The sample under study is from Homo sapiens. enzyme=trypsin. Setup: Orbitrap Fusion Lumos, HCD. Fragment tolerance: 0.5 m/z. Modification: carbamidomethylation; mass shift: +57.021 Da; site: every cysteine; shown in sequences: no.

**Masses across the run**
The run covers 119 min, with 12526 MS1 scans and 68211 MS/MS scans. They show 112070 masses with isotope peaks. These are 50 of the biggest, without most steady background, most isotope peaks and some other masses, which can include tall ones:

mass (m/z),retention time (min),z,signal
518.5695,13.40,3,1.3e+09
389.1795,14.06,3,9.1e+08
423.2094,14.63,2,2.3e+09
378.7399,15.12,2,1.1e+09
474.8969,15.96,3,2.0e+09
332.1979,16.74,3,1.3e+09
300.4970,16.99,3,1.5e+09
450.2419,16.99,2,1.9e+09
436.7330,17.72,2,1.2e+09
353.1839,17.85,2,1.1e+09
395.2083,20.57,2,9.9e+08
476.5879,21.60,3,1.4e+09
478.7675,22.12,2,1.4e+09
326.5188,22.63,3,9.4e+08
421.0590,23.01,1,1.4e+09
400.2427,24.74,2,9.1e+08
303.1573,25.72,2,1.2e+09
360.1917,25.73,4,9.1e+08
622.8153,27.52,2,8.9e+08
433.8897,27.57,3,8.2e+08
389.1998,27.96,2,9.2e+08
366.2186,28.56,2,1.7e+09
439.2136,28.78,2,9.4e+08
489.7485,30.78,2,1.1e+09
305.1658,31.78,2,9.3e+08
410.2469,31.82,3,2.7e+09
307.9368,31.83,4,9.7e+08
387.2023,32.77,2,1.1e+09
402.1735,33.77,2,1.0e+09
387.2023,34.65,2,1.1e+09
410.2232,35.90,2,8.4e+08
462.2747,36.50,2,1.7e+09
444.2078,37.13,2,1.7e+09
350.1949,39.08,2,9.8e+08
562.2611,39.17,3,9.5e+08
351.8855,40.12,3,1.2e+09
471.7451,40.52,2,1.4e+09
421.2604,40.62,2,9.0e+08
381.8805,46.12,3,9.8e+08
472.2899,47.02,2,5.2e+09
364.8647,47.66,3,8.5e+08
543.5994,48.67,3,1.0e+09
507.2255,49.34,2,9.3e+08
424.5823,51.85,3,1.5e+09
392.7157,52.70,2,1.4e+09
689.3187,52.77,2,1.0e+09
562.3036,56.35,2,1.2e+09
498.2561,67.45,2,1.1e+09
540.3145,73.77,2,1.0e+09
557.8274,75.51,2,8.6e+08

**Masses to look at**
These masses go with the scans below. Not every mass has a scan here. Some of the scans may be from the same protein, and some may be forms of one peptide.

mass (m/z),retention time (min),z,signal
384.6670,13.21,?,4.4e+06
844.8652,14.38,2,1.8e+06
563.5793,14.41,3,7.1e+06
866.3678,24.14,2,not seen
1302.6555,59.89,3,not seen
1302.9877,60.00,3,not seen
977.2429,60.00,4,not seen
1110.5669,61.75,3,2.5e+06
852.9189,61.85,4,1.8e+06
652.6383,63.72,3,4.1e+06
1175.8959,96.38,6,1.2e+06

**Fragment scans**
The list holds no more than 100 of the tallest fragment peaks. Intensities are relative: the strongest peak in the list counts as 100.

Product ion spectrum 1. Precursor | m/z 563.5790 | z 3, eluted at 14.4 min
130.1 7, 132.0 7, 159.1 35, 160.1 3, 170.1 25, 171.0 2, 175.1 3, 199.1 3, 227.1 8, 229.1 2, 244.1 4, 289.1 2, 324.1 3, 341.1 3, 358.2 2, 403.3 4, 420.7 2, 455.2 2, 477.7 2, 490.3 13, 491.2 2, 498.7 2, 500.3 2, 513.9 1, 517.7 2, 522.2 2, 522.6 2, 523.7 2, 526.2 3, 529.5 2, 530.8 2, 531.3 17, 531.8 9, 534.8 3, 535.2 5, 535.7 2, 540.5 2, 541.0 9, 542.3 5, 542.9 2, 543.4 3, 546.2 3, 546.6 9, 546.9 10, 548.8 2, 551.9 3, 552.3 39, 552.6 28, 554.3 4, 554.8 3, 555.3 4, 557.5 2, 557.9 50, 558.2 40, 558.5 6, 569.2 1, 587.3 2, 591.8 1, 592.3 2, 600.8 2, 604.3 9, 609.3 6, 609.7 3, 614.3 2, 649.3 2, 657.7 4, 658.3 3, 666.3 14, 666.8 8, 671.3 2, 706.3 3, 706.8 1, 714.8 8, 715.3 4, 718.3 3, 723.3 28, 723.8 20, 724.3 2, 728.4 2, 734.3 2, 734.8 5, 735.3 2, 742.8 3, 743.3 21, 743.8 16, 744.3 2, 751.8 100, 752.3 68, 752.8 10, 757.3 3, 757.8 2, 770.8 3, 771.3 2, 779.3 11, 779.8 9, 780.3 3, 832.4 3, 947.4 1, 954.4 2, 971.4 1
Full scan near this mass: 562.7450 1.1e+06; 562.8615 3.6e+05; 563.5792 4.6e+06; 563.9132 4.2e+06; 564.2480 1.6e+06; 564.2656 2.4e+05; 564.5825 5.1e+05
Fragment ions: 159.1 -> imm(W) | 175.1 -> y1+ | 244.1 -> b2+ | 341.1 -> b3-NH3+ | 358.2 -> b3+ | 403.3 -> y3+ | 490.3 -> y4+ | 491.2 -> y4+ 13C | 552.3 -> y9++ | 557.9 -> precursor-H2O+++ | 604.3 -> y5+ | 609.3 -> y10++ | 666.3 -> y11++ | 718.3 -> y6+ | 723.3 -> y12++ | 743.3 -> y13-NH3++ or y13-H2O++ | 751.8 -> y13++ | 832.4 -> y7+
Rank 1: WGNNNRDNNNSNNR
Chance of being right: 99%
Protein: Heterogeneous nuclear ribonucleoprotein U-like protein 1 (HNRNPUL1, Q9BUJ2)

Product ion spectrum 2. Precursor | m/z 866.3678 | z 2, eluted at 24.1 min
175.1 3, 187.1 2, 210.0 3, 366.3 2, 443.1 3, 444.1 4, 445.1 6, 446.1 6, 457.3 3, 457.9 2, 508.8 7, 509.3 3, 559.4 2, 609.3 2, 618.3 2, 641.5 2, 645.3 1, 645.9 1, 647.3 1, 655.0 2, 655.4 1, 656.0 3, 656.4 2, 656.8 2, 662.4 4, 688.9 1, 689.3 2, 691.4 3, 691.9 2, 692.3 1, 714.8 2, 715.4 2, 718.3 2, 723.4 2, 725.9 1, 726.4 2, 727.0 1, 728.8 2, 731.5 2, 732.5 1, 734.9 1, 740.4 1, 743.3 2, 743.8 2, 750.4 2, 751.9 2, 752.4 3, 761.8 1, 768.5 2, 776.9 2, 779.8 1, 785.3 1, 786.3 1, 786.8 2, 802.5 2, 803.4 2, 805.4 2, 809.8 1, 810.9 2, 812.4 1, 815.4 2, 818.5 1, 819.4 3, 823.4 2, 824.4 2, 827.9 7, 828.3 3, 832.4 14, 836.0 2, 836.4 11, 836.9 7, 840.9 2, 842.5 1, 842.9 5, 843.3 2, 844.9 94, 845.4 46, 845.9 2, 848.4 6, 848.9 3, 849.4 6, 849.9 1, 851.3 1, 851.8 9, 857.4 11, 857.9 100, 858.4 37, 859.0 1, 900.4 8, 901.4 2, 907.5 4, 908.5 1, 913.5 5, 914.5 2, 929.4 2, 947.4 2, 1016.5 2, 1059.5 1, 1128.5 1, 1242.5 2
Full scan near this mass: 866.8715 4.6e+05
Relative to scan 1, the neutral mass is about 43.01 Da heavier. Recurring here: that scan's y1+, y7+, y10++ and y13++.
Fragment ions: 175.1 -> y1+ | 609.3 -> y10++ | 751.9 -> y13++ | 815.4 -> y7-NH3+ | 832.4 -> y7+ | 857.4 -> precursor-H2O++ | 900.4 -> b7+ | 901.4 -> b7+ 13C | 929.4 -> y8-H2O+ | 947.4 -> y8+
Rank 1: [Carbamyl]-WGNNNRDNNNSNNR
Chance of being right: 75%
Protein: Heterogeneous nuclear ribonucleoprotein U-like protein 1 (HNRNPUL1, Q9BUJ2), if the peptide is right

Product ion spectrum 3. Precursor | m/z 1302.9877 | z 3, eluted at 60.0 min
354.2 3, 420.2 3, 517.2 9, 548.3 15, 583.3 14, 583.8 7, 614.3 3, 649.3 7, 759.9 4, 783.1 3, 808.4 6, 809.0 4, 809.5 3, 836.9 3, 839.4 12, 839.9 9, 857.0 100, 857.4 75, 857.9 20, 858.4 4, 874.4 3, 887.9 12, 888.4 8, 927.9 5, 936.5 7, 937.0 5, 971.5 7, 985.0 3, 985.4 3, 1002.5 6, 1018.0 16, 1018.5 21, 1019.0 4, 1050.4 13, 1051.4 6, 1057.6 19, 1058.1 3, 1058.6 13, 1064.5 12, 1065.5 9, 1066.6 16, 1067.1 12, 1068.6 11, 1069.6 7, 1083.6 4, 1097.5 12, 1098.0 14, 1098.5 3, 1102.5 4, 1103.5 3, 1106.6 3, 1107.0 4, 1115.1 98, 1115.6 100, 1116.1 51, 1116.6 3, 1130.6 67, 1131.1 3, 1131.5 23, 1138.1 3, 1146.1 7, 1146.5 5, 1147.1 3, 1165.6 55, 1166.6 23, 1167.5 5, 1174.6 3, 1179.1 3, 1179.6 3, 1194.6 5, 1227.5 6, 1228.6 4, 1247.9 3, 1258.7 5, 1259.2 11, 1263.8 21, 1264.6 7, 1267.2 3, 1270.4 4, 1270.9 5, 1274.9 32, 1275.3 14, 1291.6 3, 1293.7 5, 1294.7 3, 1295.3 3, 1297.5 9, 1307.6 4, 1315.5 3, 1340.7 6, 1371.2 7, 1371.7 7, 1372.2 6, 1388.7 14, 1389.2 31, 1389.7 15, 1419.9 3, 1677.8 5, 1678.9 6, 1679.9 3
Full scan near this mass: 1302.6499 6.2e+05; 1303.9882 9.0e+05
Fragment ions: 583.3 -> y11++ | 649.3 -> b6+ | 839.4 -> b15++ | 857.0 -> y16++ | 887.9 -> b16++ | 971.5 -> y9+ | 985.0 -> b18++ | 1002.5 -> b9+ | 1018.5 -> y19++ | 1050.4 -> y10-H2O+ | 1051.4 -> y10-H2O+ 13C | 1057.6 -> y20-H2O++ | 1066.6 -> y20++ | 1068.6 -> y10+ | 1069.6 -> y10+ 13C | 1098.0 -> b20++ | 1115.6 -> y21++ | 1130.6 -> b10+ | 1146.1 -> b21++ | 1165.6 -> y11+ | 1166.6 -> y11+ 13C | 1179.1 -> y22++ | 1227.5 -> b11+ | 1228.6 -> b11+ 13C | 1291.6 -> y24++ | 1293.7 -> y12+ | 1294.7 -> y12+ 13C | 1371.2 -> b25++ | 1388.7 -> y26++ | 1419.9 -> b26++ | 1677.8 -> b15+ | 1678.9 -> b15+ 13C
Rank 1: GSYNRAPQQQPPPQQPPPPQPPPQQPPPPPSYSPAR picked at isotope +1
Chance of being right: 90%
Protein: Heterogeneous nuclear ribonucleoprotein U-like protein 1 (HNRNPUL1, Q9BUJ2)

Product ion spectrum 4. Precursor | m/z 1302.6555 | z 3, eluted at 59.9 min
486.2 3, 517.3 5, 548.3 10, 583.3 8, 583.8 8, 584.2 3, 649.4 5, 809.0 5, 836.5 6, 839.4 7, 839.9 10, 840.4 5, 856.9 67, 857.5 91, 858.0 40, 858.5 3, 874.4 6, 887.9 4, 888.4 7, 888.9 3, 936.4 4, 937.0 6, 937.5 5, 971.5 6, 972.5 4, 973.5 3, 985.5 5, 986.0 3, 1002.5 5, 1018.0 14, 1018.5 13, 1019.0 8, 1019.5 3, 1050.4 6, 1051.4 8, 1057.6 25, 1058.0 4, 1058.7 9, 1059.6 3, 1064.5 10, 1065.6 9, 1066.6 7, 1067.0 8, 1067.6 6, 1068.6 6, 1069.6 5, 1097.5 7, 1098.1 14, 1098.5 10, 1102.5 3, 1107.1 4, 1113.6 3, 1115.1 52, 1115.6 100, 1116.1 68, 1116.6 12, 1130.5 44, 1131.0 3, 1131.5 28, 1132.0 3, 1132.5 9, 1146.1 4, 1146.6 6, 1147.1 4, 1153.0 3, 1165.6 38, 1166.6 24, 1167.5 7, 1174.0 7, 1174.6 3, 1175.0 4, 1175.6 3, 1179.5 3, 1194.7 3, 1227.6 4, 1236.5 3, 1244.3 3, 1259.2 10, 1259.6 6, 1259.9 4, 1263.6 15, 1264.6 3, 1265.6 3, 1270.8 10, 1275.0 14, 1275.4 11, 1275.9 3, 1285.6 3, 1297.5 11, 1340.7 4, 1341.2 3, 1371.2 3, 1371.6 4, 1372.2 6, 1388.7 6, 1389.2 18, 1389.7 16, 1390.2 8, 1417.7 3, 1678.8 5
Fragment ions: 583.8 -> y11++ | 649.4 -> b6+ | 839.9 -> b15++ | 856.9 -> y16++ | 971.5 -> y9+ | 972.5 -> y9+ 13C | 1002.5 -> b9+ | 1018.0 -> y19++ | 1051.4 -> y10-NH3+ | 1057.6 -> y20-H2O++ | 1068.6 -> y10+ | 1069.6 -> y10+ 13C | 1115.1 -> y21++ | 1130.5 -> b10+ | 1146.1 -> b21++ | 1165.6 -> y11+ | 1166.6 -> y11+ 13C | 1227.6 -> b11+ | 1371.2 -> b25++ | 1389.2 -> y26++
Rank 1: GSYNRAPQQQPPPQQPPPPQPPPQQPPPPPSYSPAR
Chance of being right: 90%
Protein: Heterogeneous nuclear ribonucleoprotein U-like protein 1 (HNRNPUL1, Q9BUJ2)

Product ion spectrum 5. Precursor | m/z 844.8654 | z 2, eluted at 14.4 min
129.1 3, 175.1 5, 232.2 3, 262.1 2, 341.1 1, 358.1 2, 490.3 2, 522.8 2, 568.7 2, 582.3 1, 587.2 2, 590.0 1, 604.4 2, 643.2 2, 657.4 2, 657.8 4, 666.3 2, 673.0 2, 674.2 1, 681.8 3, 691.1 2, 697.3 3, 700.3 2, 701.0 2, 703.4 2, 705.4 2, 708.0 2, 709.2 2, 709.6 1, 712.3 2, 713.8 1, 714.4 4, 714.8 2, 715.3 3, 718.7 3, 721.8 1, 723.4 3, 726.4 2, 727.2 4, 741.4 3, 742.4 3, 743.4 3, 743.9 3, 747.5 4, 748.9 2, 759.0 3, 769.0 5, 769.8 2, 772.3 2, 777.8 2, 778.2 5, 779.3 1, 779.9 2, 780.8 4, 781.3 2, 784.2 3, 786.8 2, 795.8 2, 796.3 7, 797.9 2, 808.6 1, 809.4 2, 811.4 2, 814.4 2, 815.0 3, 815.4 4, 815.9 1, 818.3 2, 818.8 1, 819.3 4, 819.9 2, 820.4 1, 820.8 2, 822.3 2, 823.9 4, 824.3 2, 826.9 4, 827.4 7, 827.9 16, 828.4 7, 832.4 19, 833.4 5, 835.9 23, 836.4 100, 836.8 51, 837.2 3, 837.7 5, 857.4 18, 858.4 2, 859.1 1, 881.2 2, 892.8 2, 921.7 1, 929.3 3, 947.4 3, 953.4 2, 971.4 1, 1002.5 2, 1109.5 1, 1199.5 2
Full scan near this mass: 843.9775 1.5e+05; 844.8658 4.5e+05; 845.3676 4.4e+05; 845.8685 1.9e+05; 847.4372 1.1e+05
Same neutral mass as scan 1, in a different charge state and at about the same time. Recurring here: that scan's b3+, y1+, y4+, y5+ and y7+.
Fragment ions: 175.1 -> y1+ | 358.1 -> b3+ | 490.3 -> y4+ | 604.4 -> y5+ | 832.4 -> y7+ | 833.4 -> y7+ 13C | 835.9 -> precursor-H2O++ | 836.8 -> precursor-NH3++ | 857.4 -> b7+ | 858.4 -> b7+ 13C | 929.3 -> y8-H2O+ | 947.4 -> y8+
Rank 1: WGNNNRDNNNSNNR
Chance of being right: 99%
Protein: Heterogeneous nuclear ribonucleoprotein U-like protein 1 (HNRNPUL1, Q9BUJ2)

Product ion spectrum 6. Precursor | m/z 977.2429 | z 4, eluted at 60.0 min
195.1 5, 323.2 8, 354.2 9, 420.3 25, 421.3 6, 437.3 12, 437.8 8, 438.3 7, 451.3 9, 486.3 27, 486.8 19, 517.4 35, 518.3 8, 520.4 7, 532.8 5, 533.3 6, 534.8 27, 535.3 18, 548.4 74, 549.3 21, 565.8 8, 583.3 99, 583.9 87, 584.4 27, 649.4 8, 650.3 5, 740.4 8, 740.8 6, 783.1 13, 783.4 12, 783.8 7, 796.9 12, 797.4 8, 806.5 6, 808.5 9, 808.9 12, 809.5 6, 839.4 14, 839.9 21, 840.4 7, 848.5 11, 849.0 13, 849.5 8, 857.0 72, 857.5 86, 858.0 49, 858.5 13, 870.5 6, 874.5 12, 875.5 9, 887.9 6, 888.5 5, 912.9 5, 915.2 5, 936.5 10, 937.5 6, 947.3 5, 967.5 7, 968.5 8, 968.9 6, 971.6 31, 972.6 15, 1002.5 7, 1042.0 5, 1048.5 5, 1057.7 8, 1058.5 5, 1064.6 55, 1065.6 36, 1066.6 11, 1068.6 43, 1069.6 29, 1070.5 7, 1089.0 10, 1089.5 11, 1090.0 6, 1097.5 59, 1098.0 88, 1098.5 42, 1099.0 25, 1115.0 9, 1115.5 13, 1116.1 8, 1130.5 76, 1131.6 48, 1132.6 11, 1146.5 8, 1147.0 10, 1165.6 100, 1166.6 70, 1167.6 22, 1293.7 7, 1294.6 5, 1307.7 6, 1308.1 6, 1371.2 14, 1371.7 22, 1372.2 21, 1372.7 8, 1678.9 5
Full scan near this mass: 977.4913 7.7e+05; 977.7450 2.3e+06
Same neutral mass as scan 4, at another charge and at about the same time. Shared peaks include scan 4's b15++, b25++, y9+, y10+, y11+, y11++, y16++ and y21++.
Fragment ions: 486.3 -> y9++ | 534.8 -> y10++ | 565.8 -> b10++ | 583.3 -> y11++ | 649.4 -> b6+ | 808.5 -> y15++ | 839.4 -> b15++ | 857.0 -> y16++ | 874.5 -> y8+ or b8+ | 887.9 -> b16++ | 936.5 -> b17++ | 971.6 -> y9+ | 972.6 -> y9+ 13C | 1002.5 -> b9+ | 1057.7 -> y20-H2O++ | 1068.6 -> y10+ | 1069.6 -> y10+ 13C | 1089.0 -> b20-NH3++ or b20-H2O++ | 1098.0 -> b20++ | 1115.5 -> y21++ | 1130.5 -> b10+ | 1131.6 -> b10+ 13C | 1165.6 -> y11+ | 1166.6 -> y11+ 13C | 1293.7 -> y12+ | 1294.6 -> y12+ 13C | 1371.7 -> b25++
Rank 1: GSYNRAPQQQPPPQQPPPPQPPPQQPPPPPSYSPAR
Chance of being right: 90%
Protein: Heterogeneous nuclear ribonucleoprotein U-like protein 1 (HNRNPUL1, Q9BUJ2)

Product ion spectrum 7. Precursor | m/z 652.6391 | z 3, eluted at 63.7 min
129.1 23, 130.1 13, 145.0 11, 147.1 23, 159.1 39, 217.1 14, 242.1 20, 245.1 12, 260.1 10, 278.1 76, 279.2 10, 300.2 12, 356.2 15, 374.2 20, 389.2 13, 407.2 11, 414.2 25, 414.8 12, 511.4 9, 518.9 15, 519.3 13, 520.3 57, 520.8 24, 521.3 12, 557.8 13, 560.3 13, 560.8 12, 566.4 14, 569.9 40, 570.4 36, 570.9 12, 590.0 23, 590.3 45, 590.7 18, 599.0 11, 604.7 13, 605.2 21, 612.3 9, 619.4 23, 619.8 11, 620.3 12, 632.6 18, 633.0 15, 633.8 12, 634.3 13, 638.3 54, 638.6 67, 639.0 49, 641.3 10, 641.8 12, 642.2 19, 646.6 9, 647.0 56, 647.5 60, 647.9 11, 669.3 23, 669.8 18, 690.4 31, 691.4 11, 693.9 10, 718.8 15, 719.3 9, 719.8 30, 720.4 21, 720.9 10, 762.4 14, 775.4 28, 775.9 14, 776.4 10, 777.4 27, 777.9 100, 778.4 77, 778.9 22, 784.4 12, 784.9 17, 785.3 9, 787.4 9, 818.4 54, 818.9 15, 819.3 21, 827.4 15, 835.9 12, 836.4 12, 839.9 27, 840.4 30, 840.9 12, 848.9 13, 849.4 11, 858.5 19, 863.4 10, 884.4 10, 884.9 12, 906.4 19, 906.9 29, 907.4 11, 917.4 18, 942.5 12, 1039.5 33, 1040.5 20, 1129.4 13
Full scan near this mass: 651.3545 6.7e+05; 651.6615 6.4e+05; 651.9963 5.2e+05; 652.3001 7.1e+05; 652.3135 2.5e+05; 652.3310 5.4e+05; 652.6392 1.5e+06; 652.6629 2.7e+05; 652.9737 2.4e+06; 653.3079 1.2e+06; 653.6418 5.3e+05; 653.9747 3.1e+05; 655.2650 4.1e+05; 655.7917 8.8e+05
Fragment ions: 129.1 -> y1-H2O+ | 145.0 -> b1+ | 147.1 -> y1+ | 242.1 -> b2-H2O+ | 260.1 -> b2+ | 278.1 -> y2+ | 389.2 -> b3+ | 407.2 -> y3+ | 520.3 -> y4+ | 569.9 -> y10++ | 619.4 -> y5+ | 647.0 -> precursor-H2O+++ | 669.3 -> b12++ | 690.4 -> y6+ | 718.8 -> b13++ | 719.8 -> y13++ | 775.4 -> b14++ or y14-H2O++ | 784.4 -> y14++ | 818.4 -> b7+ | 827.4 -> y7+ | 839.9 -> b15++ or y15-H2O++ | 848.9 -> y15++ | 906.4 -> y16++ | 917.4 -> b8+ | 942.5 -> y8+ | 1039.5 -> y9+ | 1040.5 -> y9+ 13C
Rank 1: [Carbamyl]-TDEEGKDVPDHAVLEMK
Chance of being right: 80%
Protein: Heterogeneous nuclear ribonucleoprotein U-like protein 1 (HNRNPUL1, Q9BUJ2), if the peptide is right

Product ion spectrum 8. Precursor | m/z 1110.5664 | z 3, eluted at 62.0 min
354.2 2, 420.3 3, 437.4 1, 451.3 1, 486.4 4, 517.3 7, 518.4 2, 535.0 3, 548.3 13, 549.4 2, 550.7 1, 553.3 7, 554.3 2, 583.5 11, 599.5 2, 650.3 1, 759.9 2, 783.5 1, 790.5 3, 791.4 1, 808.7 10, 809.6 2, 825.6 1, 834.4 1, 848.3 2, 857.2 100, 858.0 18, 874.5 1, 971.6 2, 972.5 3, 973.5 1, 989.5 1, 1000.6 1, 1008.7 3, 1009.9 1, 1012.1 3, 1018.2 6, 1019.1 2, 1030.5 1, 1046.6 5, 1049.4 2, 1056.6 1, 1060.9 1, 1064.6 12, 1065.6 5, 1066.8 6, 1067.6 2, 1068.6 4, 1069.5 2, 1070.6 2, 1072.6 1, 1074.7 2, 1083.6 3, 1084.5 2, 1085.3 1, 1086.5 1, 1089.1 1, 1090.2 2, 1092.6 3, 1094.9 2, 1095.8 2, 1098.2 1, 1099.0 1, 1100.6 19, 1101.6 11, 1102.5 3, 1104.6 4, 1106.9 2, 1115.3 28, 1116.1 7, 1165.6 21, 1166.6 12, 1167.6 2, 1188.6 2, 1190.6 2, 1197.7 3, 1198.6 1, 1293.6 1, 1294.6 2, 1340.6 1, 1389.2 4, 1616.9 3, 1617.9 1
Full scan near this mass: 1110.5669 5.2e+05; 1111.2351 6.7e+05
Fragment ions: 486.4 -> y9++ | 535.0 -> y10++ | 553.3 -> b5+ | 554.3 -> b5+ 13C | 583.5 -> y11++ | 808.7 -> y15++ | 857.2 -> y16++ | 972.5 -> b9+ | 973.5 -> b9+ 13C | 1018.2 -> y19++ | 1066.8 -> y20++ | 1068.6 -> y10+ | 1069.5 -> y10+ 13C | 1104.6 -> precursor-H2O+++ | 1115.3 -> y21++ | 1165.6 -> y11+ | 1166.6 -> y11+ 13C | 1389.2 -> y26++
Rank 1: APQQQPPPQQ[Deamidated]PPPPQPPPQQPPPPPSYSPAR
Chance of being right: 30%
Also possible: APQQQPPPQ[Deamidated]QPPPPQPPPQQPPPPPSYSPAR (prob. 25%); APQQQPPPQQPPPPQ[Deamidated]PPPQQPPPPPSYSPAR (prob. 20%); APQQQPPPQQPPPPQPPPQQPPPPPSYSPAR picked at isotope +1 (prob. 10%)
Protein: Heterogeneous nuclear ribonucleoprotein U-like protein 1 (HNRNPUL1, Q9BUJ2)

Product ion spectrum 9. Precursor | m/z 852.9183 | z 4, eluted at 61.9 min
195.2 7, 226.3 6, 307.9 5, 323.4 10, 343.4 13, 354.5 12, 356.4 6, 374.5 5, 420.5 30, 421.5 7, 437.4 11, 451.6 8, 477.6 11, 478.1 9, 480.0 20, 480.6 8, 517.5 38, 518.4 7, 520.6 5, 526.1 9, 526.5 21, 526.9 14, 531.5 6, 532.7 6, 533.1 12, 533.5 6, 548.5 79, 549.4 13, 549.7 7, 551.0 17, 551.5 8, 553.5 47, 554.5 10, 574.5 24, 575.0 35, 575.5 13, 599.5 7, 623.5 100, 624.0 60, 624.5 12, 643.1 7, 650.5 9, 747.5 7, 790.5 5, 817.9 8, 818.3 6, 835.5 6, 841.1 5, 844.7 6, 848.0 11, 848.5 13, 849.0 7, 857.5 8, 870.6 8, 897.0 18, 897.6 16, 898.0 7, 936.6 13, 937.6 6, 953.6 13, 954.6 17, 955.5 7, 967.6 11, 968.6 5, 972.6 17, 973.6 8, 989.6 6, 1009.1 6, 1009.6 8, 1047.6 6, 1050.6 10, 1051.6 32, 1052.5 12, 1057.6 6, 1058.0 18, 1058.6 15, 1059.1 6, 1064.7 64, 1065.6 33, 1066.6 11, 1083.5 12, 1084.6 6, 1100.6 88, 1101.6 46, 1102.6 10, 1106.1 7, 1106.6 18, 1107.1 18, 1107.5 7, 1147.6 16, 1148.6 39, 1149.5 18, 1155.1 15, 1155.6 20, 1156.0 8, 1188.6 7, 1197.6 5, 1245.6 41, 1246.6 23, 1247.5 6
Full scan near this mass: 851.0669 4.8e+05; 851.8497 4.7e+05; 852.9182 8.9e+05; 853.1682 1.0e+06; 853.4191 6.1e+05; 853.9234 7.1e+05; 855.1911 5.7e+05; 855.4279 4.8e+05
Fragment ions: 526.5 -> y9++ | 574.5 -> y11-H3PO4++ | 575.0 -> y10++ | 623.5 -> y11++ | 650.5 -> b6+ | 747.5 -> b7+ | 897.0 -> y16++ or b17-H2O++ | 953.6 -> y9-H3PO4+ | 972.6 -> b9+ | 973.6 -> b9+ 13C | 1009.1 -> y19-H3PO4++ | 1050.6 -> y10-H3PO4+ | 1051.6 -> y9+ | 1052.5 -> y9+ 13C | 1057.6 -> y20-H3PO4++ | 1058.0 -> y19++ | 1083.5 -> b10-NH3+ | 1084.6 -> b10-NH3+ 13C | 1100.6 -> b10+ | 1101.6 -> b10+ 13C | 1106.1 -> y21-H3PO4++ | 1106.6 -> y20++ | 1147.6 -> y11-H3PO4+ | 1148.6 -> y10+ | 1149.5 -> y10+ 13C | 1155.1 -> y21++ | 1197.6 -> b11+ | 1245.6 -> y11+ | 1246.6 -> y11+ 13C
Rank 1: APQQQPPPQQPPPPQPPPQQPPPPPSYS[Phospho]PAR
Chance of being right: 90%
Also possible: APQQQPPPQQPPPPQPPPQQPPPPPS[Phospho]YSPAR (prob. 10%)
The fragments leave the site open.
Protein: Heterogeneous nuclear ribonucleoprotein U-like protein 1 (HNRNPUL1, Q9BUJ2)

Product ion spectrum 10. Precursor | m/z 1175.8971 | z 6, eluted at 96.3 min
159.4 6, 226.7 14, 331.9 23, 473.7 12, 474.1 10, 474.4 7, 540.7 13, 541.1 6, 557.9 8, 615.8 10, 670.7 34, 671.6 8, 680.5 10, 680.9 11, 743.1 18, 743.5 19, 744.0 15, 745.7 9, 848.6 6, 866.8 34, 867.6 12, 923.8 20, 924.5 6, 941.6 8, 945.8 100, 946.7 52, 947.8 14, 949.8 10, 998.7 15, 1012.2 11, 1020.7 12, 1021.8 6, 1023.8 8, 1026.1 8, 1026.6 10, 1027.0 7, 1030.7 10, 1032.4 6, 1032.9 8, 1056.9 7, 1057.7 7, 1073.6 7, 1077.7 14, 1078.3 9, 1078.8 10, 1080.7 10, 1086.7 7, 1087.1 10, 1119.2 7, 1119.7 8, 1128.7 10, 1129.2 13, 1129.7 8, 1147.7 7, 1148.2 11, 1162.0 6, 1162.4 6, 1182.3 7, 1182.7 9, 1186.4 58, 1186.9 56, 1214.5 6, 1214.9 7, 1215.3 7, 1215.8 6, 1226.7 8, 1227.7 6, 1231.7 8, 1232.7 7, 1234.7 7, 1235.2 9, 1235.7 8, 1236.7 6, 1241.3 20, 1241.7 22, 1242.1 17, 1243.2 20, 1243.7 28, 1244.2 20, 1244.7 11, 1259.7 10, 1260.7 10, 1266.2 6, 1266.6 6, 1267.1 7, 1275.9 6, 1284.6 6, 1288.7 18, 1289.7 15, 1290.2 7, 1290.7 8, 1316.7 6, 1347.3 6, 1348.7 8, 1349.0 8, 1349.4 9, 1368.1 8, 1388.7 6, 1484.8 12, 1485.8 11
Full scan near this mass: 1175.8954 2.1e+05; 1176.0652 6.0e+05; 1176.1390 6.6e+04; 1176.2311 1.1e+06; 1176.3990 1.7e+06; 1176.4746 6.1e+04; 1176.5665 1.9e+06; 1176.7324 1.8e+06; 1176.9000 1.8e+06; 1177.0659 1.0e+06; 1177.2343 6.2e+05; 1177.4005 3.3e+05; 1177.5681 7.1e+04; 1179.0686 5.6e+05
Fragment ions: no ion series assigned
Rank 1: not identified

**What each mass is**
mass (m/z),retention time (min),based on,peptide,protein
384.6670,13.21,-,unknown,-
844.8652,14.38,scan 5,WGNNNRDNNNSNNR,HNRNPUL1
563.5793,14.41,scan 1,WGNNNRDNNNSNNR,HNRNPUL1
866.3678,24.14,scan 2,[Carbamyl]-WGNNNRDNNNSNNR (uncertain),"HNRNPUL1, if the peptide is right"
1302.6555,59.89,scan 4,GSYNRAPQQQPPPQQPPPPQPPPQQPPPPPSYSPAR,HNRNPUL1
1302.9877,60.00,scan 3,GSYNRAPQQQPPPQQPPPPQPPPQQPPPPPSYSPAR picked at isotope +1,HNRNPUL1
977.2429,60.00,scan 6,GSYNRAPQQQPPPQQPPPPQPPPQQPPPPPSYSPAR,HNRNPUL1
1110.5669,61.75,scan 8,APQQQPPPQQ[Deamidated]PPPPQPPPQQPPPPPSYSPAR (modification uncertain),HNRNPUL1
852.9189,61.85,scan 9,APQQQPPPQQPPPPQPPPQQPPPPPSYS[Phospho]PAR (site uncertain),HNRNPUL1
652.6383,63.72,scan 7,[Carbamyl]-TDEEGKDVPDHAVLEMK (uncertain),"HNRNPUL1, if the peptide is right"
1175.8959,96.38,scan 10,unknown,-

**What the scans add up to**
- Scans 1, 3, 4, 5, 6, 8 and 9: 3 peptides of Heterogeneous nuclear ribonucleoprotein U-like protein 1 (HNRNPUL1, Q9BUJ2). These scans cover residues 672-721 of its 856 residues. Scans 2 and 7 may belong here too.